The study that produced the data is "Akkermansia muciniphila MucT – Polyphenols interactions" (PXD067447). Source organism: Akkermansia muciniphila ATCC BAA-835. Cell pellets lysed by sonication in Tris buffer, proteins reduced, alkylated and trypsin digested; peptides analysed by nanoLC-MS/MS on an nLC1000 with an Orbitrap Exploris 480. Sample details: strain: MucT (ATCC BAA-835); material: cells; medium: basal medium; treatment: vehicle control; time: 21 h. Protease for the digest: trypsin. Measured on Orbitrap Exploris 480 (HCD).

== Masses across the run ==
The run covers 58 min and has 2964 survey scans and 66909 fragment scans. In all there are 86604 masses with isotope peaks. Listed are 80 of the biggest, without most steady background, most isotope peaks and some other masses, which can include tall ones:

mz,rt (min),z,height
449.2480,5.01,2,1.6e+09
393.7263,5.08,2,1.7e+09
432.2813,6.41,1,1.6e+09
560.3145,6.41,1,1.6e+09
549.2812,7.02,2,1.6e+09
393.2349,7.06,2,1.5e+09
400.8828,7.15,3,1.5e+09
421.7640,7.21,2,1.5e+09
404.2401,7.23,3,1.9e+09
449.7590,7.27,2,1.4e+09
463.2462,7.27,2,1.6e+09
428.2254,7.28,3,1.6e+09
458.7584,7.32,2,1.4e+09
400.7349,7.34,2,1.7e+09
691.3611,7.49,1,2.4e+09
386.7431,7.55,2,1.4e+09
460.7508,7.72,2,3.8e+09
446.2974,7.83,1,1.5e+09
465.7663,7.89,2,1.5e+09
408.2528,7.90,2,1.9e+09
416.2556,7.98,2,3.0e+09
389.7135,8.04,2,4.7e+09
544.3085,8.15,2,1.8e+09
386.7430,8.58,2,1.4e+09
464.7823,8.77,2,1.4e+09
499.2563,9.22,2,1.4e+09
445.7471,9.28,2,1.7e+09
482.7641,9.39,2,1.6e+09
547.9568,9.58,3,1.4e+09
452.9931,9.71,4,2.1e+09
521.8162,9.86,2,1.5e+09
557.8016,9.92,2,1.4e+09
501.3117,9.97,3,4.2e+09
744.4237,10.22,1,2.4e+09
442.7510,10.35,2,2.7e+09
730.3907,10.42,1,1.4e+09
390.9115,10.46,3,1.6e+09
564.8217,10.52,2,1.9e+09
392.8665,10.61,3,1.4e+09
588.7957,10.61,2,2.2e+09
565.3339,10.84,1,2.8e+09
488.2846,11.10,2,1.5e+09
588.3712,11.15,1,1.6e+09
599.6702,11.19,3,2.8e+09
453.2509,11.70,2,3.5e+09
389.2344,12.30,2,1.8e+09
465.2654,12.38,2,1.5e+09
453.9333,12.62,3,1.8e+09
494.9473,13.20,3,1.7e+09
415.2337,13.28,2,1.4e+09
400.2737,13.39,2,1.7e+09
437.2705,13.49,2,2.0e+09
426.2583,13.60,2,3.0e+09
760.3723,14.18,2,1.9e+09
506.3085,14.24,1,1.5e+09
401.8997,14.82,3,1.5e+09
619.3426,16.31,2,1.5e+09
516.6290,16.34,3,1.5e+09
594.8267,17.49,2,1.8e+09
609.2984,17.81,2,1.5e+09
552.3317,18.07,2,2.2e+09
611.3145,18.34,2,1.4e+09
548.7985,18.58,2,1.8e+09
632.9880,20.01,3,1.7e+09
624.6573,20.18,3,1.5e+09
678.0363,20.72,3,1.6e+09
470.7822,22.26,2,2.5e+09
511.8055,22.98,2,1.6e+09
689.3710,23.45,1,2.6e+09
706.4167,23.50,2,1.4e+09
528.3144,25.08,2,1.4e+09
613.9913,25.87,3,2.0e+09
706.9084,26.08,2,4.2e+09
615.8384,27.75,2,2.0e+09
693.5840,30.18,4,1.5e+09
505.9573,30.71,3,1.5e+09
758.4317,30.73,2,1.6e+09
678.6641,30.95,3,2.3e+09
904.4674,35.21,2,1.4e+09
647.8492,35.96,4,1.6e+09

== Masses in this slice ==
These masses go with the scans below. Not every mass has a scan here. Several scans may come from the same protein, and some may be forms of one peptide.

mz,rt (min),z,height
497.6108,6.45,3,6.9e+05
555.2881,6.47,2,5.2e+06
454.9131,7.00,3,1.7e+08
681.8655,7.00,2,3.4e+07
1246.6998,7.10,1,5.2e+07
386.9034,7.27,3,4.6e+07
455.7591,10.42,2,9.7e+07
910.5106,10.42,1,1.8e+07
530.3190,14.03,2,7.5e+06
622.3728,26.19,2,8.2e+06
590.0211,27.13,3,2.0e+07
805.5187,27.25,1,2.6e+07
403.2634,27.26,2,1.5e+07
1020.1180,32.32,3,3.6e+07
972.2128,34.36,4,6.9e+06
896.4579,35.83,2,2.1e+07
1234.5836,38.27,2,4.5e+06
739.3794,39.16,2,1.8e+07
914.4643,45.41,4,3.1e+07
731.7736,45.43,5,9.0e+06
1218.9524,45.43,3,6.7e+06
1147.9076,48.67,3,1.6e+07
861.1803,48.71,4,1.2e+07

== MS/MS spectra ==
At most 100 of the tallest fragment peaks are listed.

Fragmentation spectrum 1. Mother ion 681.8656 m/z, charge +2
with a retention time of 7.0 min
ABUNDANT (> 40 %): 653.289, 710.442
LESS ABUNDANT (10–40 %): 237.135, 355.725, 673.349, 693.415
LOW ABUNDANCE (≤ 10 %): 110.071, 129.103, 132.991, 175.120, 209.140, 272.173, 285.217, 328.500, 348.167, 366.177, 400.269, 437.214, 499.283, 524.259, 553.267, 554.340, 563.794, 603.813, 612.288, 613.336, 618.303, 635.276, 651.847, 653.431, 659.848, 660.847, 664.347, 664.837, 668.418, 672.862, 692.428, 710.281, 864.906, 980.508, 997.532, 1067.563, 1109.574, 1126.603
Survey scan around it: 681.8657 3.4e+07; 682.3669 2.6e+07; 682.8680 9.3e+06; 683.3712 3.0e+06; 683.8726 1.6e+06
Likeliest peptide: HVEATDPGRKPR (confidence 0.99)
Matched peaks: 710.442 y6 | 653.289 b6 | 673.349 parent-NH3++ | 237.135 b2 | 355.725 y6++ | 693.415 y6-NH3 | 209.140 a2 | 499.283 y9++ | 672.862 parent-H2O++ | 1126.603 y10 | 110.071 imm H | 1109.574 y10-NH3 | 635.276 b6-H2O | 348.167 b3-H2O | 366.177 b3 | 437.214 b4 | 613.336 y11++ | 272.173 y2 | 400.269 y3 | 175.120 y1

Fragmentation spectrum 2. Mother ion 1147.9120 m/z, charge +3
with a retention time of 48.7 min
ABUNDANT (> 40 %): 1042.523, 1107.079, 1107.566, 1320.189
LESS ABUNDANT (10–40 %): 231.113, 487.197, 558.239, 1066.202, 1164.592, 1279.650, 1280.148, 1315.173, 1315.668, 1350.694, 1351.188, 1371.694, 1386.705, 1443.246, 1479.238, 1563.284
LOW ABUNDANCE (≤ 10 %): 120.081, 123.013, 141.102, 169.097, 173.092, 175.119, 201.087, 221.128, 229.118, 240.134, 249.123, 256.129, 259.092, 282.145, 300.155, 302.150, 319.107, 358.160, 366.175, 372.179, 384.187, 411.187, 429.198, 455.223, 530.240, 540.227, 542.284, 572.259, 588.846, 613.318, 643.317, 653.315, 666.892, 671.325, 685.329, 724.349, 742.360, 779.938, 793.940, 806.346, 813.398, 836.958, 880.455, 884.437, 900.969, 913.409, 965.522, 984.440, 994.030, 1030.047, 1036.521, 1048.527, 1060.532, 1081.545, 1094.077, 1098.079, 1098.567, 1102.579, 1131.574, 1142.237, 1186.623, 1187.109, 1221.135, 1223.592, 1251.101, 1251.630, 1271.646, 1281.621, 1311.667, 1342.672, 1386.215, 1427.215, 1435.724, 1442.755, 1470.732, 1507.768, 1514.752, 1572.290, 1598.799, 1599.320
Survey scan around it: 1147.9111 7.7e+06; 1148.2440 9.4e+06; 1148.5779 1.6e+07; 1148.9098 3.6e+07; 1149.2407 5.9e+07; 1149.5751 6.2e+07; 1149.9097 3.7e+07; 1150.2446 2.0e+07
Likeliest peptide: EAVEELAAAGEWQELNDRFYKTLAFGTGGLR (confidence 0.90)
Matched peaks: 1563.284 y28-NH3++ | 1279.650 y22++ | 1350.694 y24++ | 1315.173 y23++ | 558.239 b5 | 1386.215 y25++ | 201.087 b2 | 429.198 b4 | 671.325 b6 | 742.360 b7 | 1142.237 parent-NH3+++ | 813.398 b8 | 300.155 b3 | 540.227 b5-H2O | 1186.623 y20++ | 120.081 imm F | 1442.755 y26++ | 793.940 y14++ | 282.145 b3-H2O | 175.119 y1 | 653.315 b6-H2O | 173.092 a2 | 411.187 b4-H2O | 724.349 b7-H2O | 884.437 b9

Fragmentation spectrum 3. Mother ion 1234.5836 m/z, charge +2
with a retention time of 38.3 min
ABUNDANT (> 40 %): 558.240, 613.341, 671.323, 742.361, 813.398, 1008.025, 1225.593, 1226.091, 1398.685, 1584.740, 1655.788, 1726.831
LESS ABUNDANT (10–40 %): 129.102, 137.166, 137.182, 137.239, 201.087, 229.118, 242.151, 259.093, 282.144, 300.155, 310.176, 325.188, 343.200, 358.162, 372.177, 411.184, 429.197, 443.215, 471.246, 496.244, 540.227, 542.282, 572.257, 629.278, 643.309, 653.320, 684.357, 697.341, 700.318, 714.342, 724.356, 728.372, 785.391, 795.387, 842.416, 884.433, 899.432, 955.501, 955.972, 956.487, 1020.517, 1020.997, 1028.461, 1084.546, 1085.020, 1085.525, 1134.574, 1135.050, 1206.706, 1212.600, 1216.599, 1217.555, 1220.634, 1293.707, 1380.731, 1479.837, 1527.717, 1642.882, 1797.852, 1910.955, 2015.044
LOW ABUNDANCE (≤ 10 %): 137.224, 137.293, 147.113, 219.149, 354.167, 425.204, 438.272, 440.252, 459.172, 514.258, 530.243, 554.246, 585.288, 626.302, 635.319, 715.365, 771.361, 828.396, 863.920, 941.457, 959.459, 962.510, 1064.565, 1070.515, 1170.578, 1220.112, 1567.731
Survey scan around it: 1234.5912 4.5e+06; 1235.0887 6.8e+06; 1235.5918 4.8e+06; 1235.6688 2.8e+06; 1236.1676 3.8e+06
Relative to scan 2, the neutral mass is about 973.56 Da lighter. The peaks in common include that scan's b2, b3, b4, b5, b6, b7, b8 and b9. Shifted by that mass, divided by the ion's charge: scan 2's y23++ to 828.396 (y13++ here), y24++ to 863.920 (y14++ here), y25++ to 899.432 (y15++ here), y26++ to 955.972 (y16++ here).
Likeliest peptide: EAVEELAAAGEWQELNDRFYK (confidence 0.90)
Matched peaks: 1226.091 parent-H2O++ 13C | 1584.740 y12 | 1655.788 y13 | 613.341 y4 | 558.240 b5 | 1225.593 parent-H2O++ | 1726.831 y14 | 742.361 b7 | 671.323 b6 | 813.398 b8 | 1398.685 y10 | 1085.525 y18++ 13C | 1797.852 y15 | 842.416 y6 | 429.197 b4 | 201.087 b2 | 1084.546 y8 | 1212.600 y9 | 259.093 internal-EE | 884.433 b9 | 540.227 b5-H2O | 955.501 y7 | 358.162 internal-VEE | 955.972 y16++ | 300.155 b3 | 1085.020 y18++ | 1527.717 y11 | 229.118 internal-VE | 282.144 b3-H2O | 372.177 internal-EEL | 411.184 b4-H2O | 899.432 y15++ | 653.320 b6-H2O | 724.356 b7-H2O | 471.246 internal-VEEL | 795.387 b8-H2O | 728.372 y5 | 129.102 y1-H2O | 310.176 y2 | 443.215 internal-EELA | 1910.955 y16 | 863.920 y14++ | 941.457 b10 | 828.396 y13++ | 1567.731 y12-NH3 | 354.167 internal-EEL-H2O | 147.113 y1 | 530.243 a5

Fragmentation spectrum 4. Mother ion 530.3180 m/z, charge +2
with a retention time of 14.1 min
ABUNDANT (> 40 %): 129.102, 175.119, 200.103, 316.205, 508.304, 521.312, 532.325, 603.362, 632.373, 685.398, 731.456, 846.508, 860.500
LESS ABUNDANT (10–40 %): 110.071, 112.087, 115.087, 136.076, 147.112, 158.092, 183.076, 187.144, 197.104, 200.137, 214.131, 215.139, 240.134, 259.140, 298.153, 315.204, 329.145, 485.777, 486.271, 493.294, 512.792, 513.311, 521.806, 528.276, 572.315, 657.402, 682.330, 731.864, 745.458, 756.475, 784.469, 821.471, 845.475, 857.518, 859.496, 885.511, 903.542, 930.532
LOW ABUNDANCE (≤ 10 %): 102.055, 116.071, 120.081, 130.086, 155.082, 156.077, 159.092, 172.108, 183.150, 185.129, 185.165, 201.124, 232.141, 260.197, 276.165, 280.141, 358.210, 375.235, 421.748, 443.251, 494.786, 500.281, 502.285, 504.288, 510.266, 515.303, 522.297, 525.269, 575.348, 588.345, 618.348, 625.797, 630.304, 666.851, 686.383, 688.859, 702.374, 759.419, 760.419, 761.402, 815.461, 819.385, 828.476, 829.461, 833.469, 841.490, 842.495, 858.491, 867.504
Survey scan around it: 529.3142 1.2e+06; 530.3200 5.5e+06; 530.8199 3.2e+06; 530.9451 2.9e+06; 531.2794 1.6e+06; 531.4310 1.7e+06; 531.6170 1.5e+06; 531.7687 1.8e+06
Likeliest peptide: GRTIGSIVTR (confidence 0.99)
Matched peaks: 175.119 y1 | 632.373 y6 | 846.508 y8 | 521.312 parent-H2O++ | 685.398 b7 | 784.469 b8 | 521.806 parent-NH3++ | 197.104 b2-NH3 | 885.511 b9 | 745.458 y7 | 259.140 y2-NH3 | 857.518 a9 | 756.475 a8 | 214.131 b2 | 493.294 y9-NH3++ | 158.092 y1-NH3 | 572.315 b6 | 657.402 a7 | 298.153 b3-NH3 | 112.087 imm R-NH3 | 575.348 y5 | 358.210 y3-NH3 | 867.504 b9-H2O | 375.235 y3 | 276.165 y2
Probably co-isolated: AQEKAPLFR [z=2] - 200.103 b2 | 329.145 b3 | 528.276 b5 | 532.325 y4 | 603.362 y5 | 731.456 y6 | 860.500 y7

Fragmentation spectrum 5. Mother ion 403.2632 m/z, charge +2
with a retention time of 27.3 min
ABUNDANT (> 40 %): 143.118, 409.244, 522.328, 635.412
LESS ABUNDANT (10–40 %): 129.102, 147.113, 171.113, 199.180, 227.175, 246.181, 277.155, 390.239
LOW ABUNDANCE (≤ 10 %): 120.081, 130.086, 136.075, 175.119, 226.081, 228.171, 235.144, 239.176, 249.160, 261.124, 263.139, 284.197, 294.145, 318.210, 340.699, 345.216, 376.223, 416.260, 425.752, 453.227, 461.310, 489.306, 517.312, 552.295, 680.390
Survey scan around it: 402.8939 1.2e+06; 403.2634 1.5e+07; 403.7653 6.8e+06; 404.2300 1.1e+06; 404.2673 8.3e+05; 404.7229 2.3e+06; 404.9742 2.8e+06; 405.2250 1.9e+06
Likeliest peptide: GLIIYVK (confidence 0.99)
Matched peaks: 143.118 a2 | 635.412 y5 | 522.328 y4 | 409.244 y3 | 246.181 y2 | 390.239 internal-IIY | 171.113 b2 | 147.113 y1 | 227.175 internal-LI | 199.180 internal-LI-CO | 277.155 internal-IY | 129.102 y1-H2O | 235.144 internal-YV-CO | 284.197 b3 | 136.075 imm Y | 249.160 internal-IY-CO | 130.086 y1-NH3 | 228.171 y2-H2O | 489.306 internal-IIYV | 318.210 y5++ | 376.223 internal-IYV | 263.139 internal-YV

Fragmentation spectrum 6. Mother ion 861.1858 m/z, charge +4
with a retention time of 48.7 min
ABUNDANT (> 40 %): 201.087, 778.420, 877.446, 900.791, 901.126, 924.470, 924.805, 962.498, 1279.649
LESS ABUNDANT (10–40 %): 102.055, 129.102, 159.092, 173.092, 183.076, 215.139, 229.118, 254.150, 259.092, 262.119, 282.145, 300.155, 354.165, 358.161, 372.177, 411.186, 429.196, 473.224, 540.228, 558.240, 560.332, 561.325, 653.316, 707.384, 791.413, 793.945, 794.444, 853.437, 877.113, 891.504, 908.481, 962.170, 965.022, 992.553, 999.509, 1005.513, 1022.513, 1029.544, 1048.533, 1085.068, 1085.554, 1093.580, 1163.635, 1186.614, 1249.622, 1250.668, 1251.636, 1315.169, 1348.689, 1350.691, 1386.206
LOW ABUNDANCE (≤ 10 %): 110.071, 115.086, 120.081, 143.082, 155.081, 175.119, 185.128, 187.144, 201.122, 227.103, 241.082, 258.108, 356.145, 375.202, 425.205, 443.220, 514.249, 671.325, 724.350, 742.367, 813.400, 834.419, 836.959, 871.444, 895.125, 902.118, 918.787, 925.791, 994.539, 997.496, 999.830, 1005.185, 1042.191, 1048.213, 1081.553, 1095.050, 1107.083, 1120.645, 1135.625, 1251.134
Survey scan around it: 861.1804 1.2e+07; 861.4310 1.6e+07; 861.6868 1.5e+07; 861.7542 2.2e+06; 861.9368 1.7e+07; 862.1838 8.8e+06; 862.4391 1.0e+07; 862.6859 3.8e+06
Same neutral mass as scan 2, in a different charge state and at about the same time. Shared peaks include that scan's b8, y1, y14++, y20++, y22++, y23++, y24++ and y25++.
Likeliest peptide: EAVEELAAAGEWQELNDRFYKTLAFGTGGLR (confidence 0.99)
Matched peaks: 924.805 y25+++ 13C | 901.126 y24+++ 13C | 877.446 y23+++ 13C | 201.087 b2 | 924.470 y25+++ | 778.420 y8 | 900.791 y24+++ | 962.498 y26+++ 13C | 1279.649 y22++ | 707.384 y7 | 877.113 y23+++ | 1186.614 y20++ | 853.437 y22+++ | 1093.580 y19++ | 259.092 internal-EE | 1315.169 y23++ | 1029.544 y18++ | 992.553 y10 | 229.118 internal-VE | 173.092 a2 | 540.228 b5-H2O | 891.504 y9 | 358.161 internal-VEE | 1350.691 y24++ | 282.145 b3-H2O | 962.170 y26+++ | 300.155 b3 | 1005.513 y27+++ 13C | 794.444 y14++ 13C | 159.092 imm W | 965.022 y17++ | 1251.636 y21++ 13C | 372.177 internal-EEL | 908.481 y16++ | 558.240 b5 | 429.196 b4 | 1386.206 y25++ | 411.186 b4-H2O | 183.076 b2-H2O | 793.945 y14++ | 102.055 a1 | 1085.068 y19-NH3++ | 791.413 y20+++ | 354.165 internal-EEL-H2O | 653.316 b6-H2O | 215.139 internal-TL | 671.325 b6 | 1005.185 y27+++ | 1251.134 y21++ | 143.082 internal-AA | 120.081 imm F | 1120.645 y11 | 724.350 b7-H2O | 241.082 internal-EE-H2O | 742.367 b7 | 834.419 y21+++ | 201.122 internal-VE-CO | 185.128 internal-LA | 258.108 internal-QE | 187.144 internal-TL-CO | 175.119 y1 | 813.400 b8 | 115.086 internal-AA-CO

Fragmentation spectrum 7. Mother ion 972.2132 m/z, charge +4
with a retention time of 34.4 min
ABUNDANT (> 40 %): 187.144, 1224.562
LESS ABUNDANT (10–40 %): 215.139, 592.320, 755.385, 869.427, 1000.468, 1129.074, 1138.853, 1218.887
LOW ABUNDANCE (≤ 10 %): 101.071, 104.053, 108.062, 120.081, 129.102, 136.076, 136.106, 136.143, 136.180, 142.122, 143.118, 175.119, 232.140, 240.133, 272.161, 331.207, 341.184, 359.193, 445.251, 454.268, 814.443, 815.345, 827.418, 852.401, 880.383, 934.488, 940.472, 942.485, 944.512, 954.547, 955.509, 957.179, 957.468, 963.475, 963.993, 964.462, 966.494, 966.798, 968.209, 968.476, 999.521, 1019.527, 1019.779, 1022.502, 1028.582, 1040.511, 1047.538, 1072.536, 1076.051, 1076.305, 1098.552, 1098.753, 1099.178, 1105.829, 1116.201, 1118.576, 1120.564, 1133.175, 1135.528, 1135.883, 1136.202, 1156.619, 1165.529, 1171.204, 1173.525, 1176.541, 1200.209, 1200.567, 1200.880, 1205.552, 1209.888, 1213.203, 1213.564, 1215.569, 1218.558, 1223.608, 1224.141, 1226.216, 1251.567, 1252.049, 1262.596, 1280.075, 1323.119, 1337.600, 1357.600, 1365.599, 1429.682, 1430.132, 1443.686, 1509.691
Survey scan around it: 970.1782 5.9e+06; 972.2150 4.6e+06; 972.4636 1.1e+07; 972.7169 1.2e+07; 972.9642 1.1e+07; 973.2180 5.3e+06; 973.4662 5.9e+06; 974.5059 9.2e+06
Likeliest peptide: TIGSIVTRAEQGNGGVNGRPEYPCVGT[Dehydrated]ACM[Oxidation]NYFNVGR (confidence 0.50); or TIGSIVTRAEQGNGGVNGRPEYP[Oxidation]CVGT[Dehydrated]ACMNYFNVGR (confidence 0.30); or other (confidence 0.20)
Localization is not certain.
Matched peaks under the best match: 187.144 a2 | 1224.562 y35+++ | 215.139 b2 | 1218.887 b35+++ | 869.427 y7 | 592.320 y5 | 755.385 y6 | 1138.853 y32+++ | 1129.074 b22++ | 1176.541 y33+++ | 445.251 y4 | 1173.525 y21++ | 232.140 y2 | 1205.552 y34+++ | 272.161 b3 | 101.071 imm Q | 1280.075 y24++ | 1105.829 y31+++ | 341.184 b4-H2O | 359.193 b4 | 934.488 b19++ | 1047.538 b21++ | 1028.582 b10 | 108.062 y2-NH3++ | 454.268 b5-H2O | 1365.599 y26++ | 957.468 b29+++ | 136.076 imm Y | 1251.567 y23++ | 1120.564 b22-NH3++ | 815.345 y15++ | 175.119 y1 | 331.207 y3 | 240.133 internal-VGT[Dehydrated] | 1156.619 b11 | 104.053 imm M | 120.081 imm F | 852.401 y7-NH3

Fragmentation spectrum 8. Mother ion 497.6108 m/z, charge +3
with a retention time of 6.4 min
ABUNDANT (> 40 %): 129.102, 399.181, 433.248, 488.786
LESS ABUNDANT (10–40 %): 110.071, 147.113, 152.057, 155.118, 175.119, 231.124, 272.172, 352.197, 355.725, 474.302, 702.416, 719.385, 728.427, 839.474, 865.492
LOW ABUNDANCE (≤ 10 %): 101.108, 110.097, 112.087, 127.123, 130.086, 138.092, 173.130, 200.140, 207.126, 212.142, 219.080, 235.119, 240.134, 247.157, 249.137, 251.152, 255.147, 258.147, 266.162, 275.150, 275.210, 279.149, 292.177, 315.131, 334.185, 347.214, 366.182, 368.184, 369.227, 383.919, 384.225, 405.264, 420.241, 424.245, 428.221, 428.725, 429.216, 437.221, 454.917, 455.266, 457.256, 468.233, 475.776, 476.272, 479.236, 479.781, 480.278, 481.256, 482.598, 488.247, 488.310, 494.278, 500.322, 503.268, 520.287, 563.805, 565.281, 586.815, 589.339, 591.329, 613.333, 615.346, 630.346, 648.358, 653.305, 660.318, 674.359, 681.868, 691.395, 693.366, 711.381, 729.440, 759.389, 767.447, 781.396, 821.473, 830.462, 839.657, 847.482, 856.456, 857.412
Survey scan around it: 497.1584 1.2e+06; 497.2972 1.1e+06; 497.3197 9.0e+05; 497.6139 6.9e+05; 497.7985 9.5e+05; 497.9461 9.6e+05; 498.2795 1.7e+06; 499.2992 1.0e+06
Compared with scan 1, this peptide measures about 128.09 Da heavier. The peaks in common include that scan's y1, y2, y6++ and y11++. Moved by the same mass: that scan's b3 to 494.278 (b4 here), b6 to 781.396 (b7 here).
Likeliest peptide: KHVEATDPGRKPR (confidence 0.90)
Matched peaks: 355.725 y6++ | 110.071 imm H | 272.172 y2 | 175.119 y1 | 613.333 y11++ | 266.162 b2 | 255.147 y2-NH3 | 454.917 y12+++ | 781.396 b7 | 249.137 b2-NH3 | 101.108 a1 | 648.358 b6-H2O | 681.868 y12++ | 347.214 b3-H2O | 112.087 imm R-NH3 | 563.805 y10++ | 494.278 b4 | 468.233 b9++

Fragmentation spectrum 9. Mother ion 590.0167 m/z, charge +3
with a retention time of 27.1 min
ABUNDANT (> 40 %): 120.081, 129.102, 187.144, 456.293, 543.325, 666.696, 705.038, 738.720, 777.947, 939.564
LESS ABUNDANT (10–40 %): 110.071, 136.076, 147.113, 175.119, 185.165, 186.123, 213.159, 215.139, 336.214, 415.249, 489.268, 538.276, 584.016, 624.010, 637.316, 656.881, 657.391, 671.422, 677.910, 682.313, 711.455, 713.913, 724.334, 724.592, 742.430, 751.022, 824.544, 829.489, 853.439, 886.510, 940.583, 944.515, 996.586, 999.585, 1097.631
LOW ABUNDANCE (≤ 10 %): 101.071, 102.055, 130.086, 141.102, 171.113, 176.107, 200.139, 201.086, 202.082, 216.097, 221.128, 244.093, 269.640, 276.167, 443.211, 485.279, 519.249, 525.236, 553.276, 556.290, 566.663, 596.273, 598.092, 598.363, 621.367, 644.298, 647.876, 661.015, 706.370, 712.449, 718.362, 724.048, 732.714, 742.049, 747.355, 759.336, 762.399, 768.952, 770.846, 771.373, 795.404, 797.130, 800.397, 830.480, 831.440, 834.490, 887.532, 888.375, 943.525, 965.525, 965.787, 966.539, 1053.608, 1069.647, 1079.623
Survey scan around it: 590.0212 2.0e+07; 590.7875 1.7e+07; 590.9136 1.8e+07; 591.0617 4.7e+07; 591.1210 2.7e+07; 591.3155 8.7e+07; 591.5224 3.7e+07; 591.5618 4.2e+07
Likeliest peptide: TNIRLLLDGTKSPIAR (confidence 0.90)
Matched peaks: 543.325 y5 | 456.293 y4 | 939.564 b8 | 415.249 y8++ | 584.016 parent-H2O+++ | 671.422 y6 | 1097.631 b10 | 711.455 b6 | 175.119 y1 | 944.515 y9 | 656.881 b12++ | 996.586 b9 | 829.489 y8 | 336.214 y6++ | 824.544 b7 | 598.363 b5 | 647.876 b12-H2O++ | 216.097 b2 | 1079.623 b10-H2O | 485.279 b4

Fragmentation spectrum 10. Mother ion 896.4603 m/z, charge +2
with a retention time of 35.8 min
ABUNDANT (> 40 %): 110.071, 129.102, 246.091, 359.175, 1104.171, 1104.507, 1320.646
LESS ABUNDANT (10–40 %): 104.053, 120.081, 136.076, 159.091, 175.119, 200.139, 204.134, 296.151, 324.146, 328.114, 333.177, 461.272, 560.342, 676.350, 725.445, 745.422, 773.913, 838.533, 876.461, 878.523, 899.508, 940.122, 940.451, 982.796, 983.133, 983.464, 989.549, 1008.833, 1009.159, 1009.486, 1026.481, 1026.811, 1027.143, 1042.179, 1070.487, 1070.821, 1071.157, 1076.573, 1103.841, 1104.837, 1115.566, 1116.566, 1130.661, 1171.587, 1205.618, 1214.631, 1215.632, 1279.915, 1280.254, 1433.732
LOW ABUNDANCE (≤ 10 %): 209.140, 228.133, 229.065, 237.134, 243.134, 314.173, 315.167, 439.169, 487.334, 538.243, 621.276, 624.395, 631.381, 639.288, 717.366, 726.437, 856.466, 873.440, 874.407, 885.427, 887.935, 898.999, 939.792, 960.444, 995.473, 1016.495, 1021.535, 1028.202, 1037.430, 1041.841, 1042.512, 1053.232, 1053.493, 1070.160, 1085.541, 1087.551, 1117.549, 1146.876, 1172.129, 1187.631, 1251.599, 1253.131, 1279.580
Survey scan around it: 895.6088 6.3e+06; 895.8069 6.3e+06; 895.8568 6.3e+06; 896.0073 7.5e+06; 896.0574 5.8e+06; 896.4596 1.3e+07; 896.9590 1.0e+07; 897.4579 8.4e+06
Likeliest peptide: MNILDESLMNAVKEGK (confidence 0.90)
Matched peaks: 246.091 b2 | 129.102 y1-H2O | 359.175 b3 | 1320.646 y12 | 1433.732 y13 | 461.272 y4 | 1076.573 y10 | 876.461 y8 | 1205.618 y11 | 104.053 imm M | 745.422 y7 | 989.549 y9 | 204.134 y2 | 333.177 y3 | 560.342 y5 | 773.913 y14++ | 717.366 y13++ | 631.381 y6 | 315.167 y3-H2O | 887.935 parent-NH3++ | 229.065 b2-NH3

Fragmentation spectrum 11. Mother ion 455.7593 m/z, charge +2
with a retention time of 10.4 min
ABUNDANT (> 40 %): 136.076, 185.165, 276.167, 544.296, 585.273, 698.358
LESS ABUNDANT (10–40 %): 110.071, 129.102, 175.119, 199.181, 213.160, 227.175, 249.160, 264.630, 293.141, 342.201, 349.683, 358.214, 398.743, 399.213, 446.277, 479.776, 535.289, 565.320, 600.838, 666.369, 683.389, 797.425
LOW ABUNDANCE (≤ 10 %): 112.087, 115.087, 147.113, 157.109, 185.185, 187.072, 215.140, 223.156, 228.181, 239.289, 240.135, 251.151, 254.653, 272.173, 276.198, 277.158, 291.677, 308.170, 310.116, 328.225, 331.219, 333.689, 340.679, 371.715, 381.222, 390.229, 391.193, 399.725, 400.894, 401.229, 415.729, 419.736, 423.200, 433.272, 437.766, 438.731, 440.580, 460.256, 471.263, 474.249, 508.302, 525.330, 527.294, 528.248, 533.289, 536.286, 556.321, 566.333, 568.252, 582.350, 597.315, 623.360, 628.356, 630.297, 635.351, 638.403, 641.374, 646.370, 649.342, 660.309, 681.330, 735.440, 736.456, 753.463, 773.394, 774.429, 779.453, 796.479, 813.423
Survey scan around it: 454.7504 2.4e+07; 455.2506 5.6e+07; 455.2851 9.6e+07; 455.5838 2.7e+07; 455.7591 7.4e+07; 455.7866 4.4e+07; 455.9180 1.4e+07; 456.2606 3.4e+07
Likeliest peptide: LVIGHDTR (confidence 0.99)
Matched peaks: 698.358 y6 | 585.273 y5 | 185.165 a2 | 276.167 y2 | 349.683 y6++ | 213.160 b2 | 175.119 y1 | 110.071 imm H | 293.141 y5++ | 264.630 y4++ | 797.425 y7 | 399.213 y7++ | 528.248 y4 | 423.200 internal-IGHD | 391.193 y3 | 681.330 y6-NH3 | 112.087 imm R-NH3 | 340.679 y6-H2O++ | 635.351 b6 | 568.252 y5-NH3 | 308.170 internal-IGH | 310.116 internal-GHD | 157.109 y1-H2O

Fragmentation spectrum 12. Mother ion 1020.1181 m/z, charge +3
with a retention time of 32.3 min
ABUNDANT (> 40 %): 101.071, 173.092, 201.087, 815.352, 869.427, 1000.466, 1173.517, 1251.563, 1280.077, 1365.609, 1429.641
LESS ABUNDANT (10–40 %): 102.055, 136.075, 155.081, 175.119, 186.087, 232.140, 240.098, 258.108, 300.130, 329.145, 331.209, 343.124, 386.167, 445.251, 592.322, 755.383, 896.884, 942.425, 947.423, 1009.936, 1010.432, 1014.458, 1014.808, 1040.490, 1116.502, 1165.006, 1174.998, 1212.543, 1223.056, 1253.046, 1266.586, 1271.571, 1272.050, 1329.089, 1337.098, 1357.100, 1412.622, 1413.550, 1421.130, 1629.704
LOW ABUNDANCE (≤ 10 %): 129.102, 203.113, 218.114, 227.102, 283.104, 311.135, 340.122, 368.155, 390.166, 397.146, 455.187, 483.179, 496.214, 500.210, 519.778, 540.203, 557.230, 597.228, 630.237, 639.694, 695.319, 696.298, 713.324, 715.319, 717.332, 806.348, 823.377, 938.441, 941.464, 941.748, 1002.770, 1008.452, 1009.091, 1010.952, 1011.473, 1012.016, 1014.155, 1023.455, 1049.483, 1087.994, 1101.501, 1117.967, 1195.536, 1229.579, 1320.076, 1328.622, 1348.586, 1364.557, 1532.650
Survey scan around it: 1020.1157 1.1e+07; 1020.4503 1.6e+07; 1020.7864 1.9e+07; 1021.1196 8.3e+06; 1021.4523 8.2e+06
Likeliest peptide: no reliable match

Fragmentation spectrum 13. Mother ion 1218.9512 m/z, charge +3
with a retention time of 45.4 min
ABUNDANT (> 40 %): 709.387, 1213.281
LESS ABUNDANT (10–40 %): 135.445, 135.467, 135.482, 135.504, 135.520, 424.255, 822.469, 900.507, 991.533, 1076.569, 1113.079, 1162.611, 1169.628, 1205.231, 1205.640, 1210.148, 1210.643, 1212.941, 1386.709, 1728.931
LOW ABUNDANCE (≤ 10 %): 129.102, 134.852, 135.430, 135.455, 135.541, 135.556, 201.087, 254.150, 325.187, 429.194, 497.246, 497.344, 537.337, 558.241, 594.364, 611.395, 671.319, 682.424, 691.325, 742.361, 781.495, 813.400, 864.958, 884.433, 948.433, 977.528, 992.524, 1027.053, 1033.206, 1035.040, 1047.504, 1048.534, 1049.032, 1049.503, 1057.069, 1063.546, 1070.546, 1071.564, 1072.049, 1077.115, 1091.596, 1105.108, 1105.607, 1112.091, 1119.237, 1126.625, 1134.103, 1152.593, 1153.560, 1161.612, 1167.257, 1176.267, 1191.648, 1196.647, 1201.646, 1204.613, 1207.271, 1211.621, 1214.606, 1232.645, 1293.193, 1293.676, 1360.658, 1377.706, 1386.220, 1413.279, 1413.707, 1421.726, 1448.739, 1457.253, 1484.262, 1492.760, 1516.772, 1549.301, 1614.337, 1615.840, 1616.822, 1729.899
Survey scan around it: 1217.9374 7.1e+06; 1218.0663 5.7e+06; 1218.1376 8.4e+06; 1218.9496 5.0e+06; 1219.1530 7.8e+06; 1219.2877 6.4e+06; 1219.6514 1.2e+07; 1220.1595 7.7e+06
Relative to scan 2, the neutral mass is about 213.12 Da heavier. The peaks in common include scan 2's b2, b4, b5, b6, b7, b8 and b9. Shifted by that mass, divided by the ion's charge: scan 2's y14++ to 900.507 (y16++ here), y20++ to 1293.193 (y22++ here), y22++ to 1386.220 (y24++ here), y23++ to 1421.726 (y25++ here), y24++ to 1457.253 (y26++ here).
Likeliest peptide: EAVEELAAAGEWQELNDRFYKTLAFGTGGLRGR (confidence 0.90)
Matched peaks: 1213.281 parent-NH3+++ | 1212.941 parent-H2O+++ | 900.507 y16++ | 822.469 y15++ | 991.533 y10 | 1457.253 y26++ | 1492.760 y27++ | 1386.220 y24++ | 201.087 b2 | 1421.726 y25++ | 1448.739 y26-NH3++ | 558.241 b5 | 742.361 b7 | 1484.262 y27-NH3++ | 813.400 b8 | 1293.193 y22++ | 1119.237 y30+++ | 1377.706 y24-NH3++ | 1071.564 y19++ | 671.319 b6 | 1549.301 y28++ | 429.194 b4 | 884.433 b9

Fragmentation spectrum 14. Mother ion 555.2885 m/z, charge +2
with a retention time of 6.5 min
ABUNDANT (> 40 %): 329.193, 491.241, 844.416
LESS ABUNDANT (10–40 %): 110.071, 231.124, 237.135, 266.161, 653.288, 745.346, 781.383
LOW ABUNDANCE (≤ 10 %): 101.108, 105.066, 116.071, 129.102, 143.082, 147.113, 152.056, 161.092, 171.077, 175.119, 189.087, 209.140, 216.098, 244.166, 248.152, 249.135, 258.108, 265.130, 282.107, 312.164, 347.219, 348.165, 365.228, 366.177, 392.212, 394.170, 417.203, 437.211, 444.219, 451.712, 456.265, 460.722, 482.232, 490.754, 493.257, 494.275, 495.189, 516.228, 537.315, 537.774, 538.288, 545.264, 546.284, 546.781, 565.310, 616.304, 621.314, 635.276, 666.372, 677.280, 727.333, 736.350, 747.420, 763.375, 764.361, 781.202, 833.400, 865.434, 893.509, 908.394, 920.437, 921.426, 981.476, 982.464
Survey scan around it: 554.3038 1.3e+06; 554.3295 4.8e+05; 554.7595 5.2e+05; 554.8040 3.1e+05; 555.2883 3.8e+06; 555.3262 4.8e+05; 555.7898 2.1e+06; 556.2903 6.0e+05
Compared with scan 8, this peptide measures about 381.25 Da lighter. The peaks in common include scan 8's b2, b4, b7 and y1. Moved by the same mass, divided by the ion's charge: scan 8's y12++ to 491.241 (y9++ here).
Likeliest peptide: KHVEATDPGR (confidence 0.99)
Matched peaks: 329.193 y3 | 844.416 y8 | 491.241 y9++ | 781.383 b7 | 745.346 y7 | 266.161 b2 | 110.071 imm H | 237.135 internal-HV | 616.304 y6 | 981.476 y9 | 365.228 b3 | 209.140 internal-HV-CO | 175.119 y1 | 763.375 b7-H2O | 546.781 parent-H2O++ 13C | 546.284 parent-H2O++ | 312.164 y3-NH3 | 347.219 b3-H2O | 545.264 y5 | 565.310 b5 | 494.275 b4 | 764.361 b7-NH3 | 248.152 b2-H2O | 249.135 b2-NH3 | 482.232 y9-H2O++ | 727.333 y7-H2O | 437.211 internal-HVEA | 348.165 internal-HVE-H2O | 366.177 internal-HVE | 444.219 y4 | 101.108 a1 | 537.315 a5
Probably co-isolated: TSSPDQTTSGK [z=2] - 147.113 y1 | 189.087 b2 | 392.212 y4 | 493.257 y5 | 736.350 y7 | 833.400 y8 | 920.437 y9

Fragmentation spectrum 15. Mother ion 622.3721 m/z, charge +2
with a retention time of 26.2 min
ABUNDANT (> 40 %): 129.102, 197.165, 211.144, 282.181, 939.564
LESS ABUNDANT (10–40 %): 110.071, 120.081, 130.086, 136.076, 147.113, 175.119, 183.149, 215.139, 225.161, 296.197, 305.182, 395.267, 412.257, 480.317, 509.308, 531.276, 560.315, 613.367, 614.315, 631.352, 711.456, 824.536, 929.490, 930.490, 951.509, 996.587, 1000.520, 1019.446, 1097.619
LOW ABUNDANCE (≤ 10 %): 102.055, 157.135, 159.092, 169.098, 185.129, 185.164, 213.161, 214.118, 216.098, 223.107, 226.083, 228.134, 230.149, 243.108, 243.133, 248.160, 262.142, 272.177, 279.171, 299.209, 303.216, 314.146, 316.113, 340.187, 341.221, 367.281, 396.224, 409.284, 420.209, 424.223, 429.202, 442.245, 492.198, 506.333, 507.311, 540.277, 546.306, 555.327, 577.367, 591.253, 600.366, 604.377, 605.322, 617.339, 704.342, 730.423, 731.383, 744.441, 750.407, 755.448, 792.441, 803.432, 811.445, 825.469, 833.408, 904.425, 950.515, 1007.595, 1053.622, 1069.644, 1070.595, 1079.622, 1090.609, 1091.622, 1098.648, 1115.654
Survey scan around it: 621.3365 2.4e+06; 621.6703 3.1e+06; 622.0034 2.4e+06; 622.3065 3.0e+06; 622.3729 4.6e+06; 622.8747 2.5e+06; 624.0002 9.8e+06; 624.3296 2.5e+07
Against scan 9, this peptide measures about 524.30 Da lighter. Recurring here: that scan's b2, b6, b7, b8, b9 and b10. Moved by the same mass: that scan's y8 to 305.182 (y3 here), y9 to 420.209 (y4 here).
Likeliest peptide: TNIRLLLDGTK (confidence 0.99)
Matched peaks: 129.102 y1-H2O | 939.564 b8 | 305.182 y3 | 147.113 y1 | 613.367 parent-H2O++ | 996.587 b9 | 130.086 y1-NH3 | 1097.619 b10 | 711.456 b6 | 824.536 b7 | 1069.644 a10 | 216.098 b2 | 420.209 y4 | 248.160 y2 | 230.149 y2-H2O | 1079.622 b10-H2O

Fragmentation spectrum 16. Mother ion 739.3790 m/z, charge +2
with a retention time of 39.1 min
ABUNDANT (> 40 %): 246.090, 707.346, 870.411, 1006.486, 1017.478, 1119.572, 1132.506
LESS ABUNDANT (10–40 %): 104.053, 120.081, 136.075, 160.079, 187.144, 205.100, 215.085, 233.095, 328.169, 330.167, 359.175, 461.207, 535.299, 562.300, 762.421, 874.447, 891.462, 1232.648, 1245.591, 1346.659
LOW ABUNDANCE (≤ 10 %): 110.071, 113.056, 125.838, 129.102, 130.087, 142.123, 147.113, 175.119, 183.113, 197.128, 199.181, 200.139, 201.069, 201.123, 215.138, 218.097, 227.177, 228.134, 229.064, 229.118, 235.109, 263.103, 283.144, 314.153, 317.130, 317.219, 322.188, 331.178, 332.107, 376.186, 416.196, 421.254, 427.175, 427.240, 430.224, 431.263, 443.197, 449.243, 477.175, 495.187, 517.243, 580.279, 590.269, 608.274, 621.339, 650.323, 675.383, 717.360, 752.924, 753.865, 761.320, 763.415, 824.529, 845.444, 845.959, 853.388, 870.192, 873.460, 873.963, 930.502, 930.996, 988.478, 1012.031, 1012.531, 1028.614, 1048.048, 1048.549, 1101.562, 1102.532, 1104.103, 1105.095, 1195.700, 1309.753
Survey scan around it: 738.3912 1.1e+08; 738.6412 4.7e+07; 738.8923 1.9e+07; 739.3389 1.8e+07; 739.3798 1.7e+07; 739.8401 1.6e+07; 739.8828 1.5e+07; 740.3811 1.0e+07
Against scan 10, this peptide measures about 314.16 Da lighter. Recurring here: that scan's b2 and b3. Shifted by that mass: that scan's y4 to 147.113 (y1 here), y6 to 317.219 (y3 here), y7 to 431.263 (y4 here), y8 to 562.300 (y5 here), y9 to 675.383 (y6 here).
Likeliest peptide: MNILDESLMNAVK (confidence 0.98)
Matched peaks: 246.090 b2 | 1006.486 y9 | 1119.572 y10 | 359.175 b3 | 104.053 imm M | 891.462 y8 | 1232.648 y11 | 762.421 y7 | 461.207 internal-ESLM | 330.167 internal-ESL | 874.447 y8-NH3 | 562.300 y5 | 431.263 y4 | 129.102 y1-H2O | 229.064 b2-NH3 | 873.460 y8-H2O | 675.383 y6 | 147.113 y1 | 331.178 a3 | 317.219 y3 | 218.097 a2 | 317.130 internal-MNA | 1101.562 y10-H2O | 332.107 internal-DES | 1102.532 y10-NH3 | 416.196 internal-MNAV | 988.478 y9-H2O | 130.087 y1-NH3

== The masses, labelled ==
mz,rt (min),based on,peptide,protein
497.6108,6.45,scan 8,KHVEATDPGRKPR,Phosphoglucomutase/phosphomannomutase alpha/beta/alpha domain I (B2ULV5)
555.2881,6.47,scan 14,KHVEATDPGR,Phosphoglucomutase/phosphomannomutase alpha/beta/alpha domain I (B2ULV5)
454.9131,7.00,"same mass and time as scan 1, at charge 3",HVEATDPGRKPR,Phosphoglucomutase/phosphomannomutase alpha/beta/alpha domain I (B2ULV5)
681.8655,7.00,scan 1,HVEATDPGRKPR,Phosphoglucomutase/phosphomannomutase alpha/beta/alpha domain I (B2ULV5)
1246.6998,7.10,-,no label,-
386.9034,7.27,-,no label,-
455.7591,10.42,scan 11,LVIGHDTR,Phosphoglucomutase/phosphomannomutase alpha/beta/alpha domain I (B2ULV5)
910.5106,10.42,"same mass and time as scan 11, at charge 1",LVIGHDTR,Phosphoglucomutase/phosphomannomutase alpha/beta/alpha domain I (B2ULV5)
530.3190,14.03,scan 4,GRTIGSIVTR,Phosphoglucomutase/phosphomannomutase alpha/beta/alpha domain I (B2ULV5)
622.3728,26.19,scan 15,TNIRLLLDGTK,Phosphoglucomutase/phosphomannomutase alpha/beta/alpha domain I (B2ULV5)
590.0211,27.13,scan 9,TNIRLLLDGTKSPIAR,Phosphoglucomutase/phosphomannomutase alpha/beta/alpha domain I (B2ULV5)
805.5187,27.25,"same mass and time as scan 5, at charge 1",GLIIYVK,Phosphoglucomutase/phosphomannomutase alpha/beta/alpha domain I (B2ULV5)
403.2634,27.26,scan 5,GLIIYVK,Phosphoglucomutase/phosphomannomutase alpha/beta/alpha domain I (B2ULV5)
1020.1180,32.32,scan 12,no label,-
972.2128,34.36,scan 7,TIGSIVTRAEQGNGGVNGRPEYPCVGT[Dehydrated]ACM[Oxidation]NYFNVGR (site uncertain),Phosphoglucomutase/phosphomannomutase alpha/beta/alpha domain I (B2ULV5)
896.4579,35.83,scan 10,MNILDESLMNAVKEGK,Phosphoglucomutase/phosphomannomutase alpha/beta/alpha domain I (B2ULV5)
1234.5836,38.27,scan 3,EAVEELAAAGEWQELNDRFYK,Phosphoglucomutase/phosphomannomutase alpha/beta/alpha domain I (B2ULV5)
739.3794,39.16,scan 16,MNILDESLMNAVK,Phosphoglucomutase/phosphomannomutase alpha/beta/alpha domain I (B2ULV5)
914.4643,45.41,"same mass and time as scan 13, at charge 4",EAVEELAAAGEWQELNDRFYKTLAFGTGGLRGR,Phosphoglucomutase/phosphomannomutase alpha/beta/alpha domain I (B2ULV5)
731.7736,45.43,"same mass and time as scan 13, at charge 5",EAVEELAAAGEWQELNDRFYKTLAFGTGGLRGR,Phosphoglucomutase/phosphomannomutase alpha/beta/alpha domain I (B2ULV5)
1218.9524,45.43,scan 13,EAVEELAAAGEWQELNDRFYKTLAFGTGGLRGR,Phosphoglucomutase/phosphomannomutase alpha/beta/alpha domain I (B2ULV5)
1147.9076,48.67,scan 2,EAVEELAAAGEWQELNDRFYKTLAFGTGGLR,Phosphoglucomutase/phosphomannomutase alpha/beta/alpha domain I (B2ULV5)
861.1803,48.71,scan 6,EAVEELAAAGEWQELNDRFYKTLAFGTGGLR,Phosphoglucomutase/phosphomannomutase alpha/beta/alpha domain I (B2ULV5)

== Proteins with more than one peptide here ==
- Scans 1, 2, 3, 4, 5, 6, 7, 8, 9, 10, 11, 13, 14, 15 and 16: 14 peptides of Phosphoglucomutase/phosphomannomutase alpha/beta/alpha domain I (Amuc_0155, B2ULV5). These scans cover residues 8-23, 30-115 and 119-146 of its 651 residues.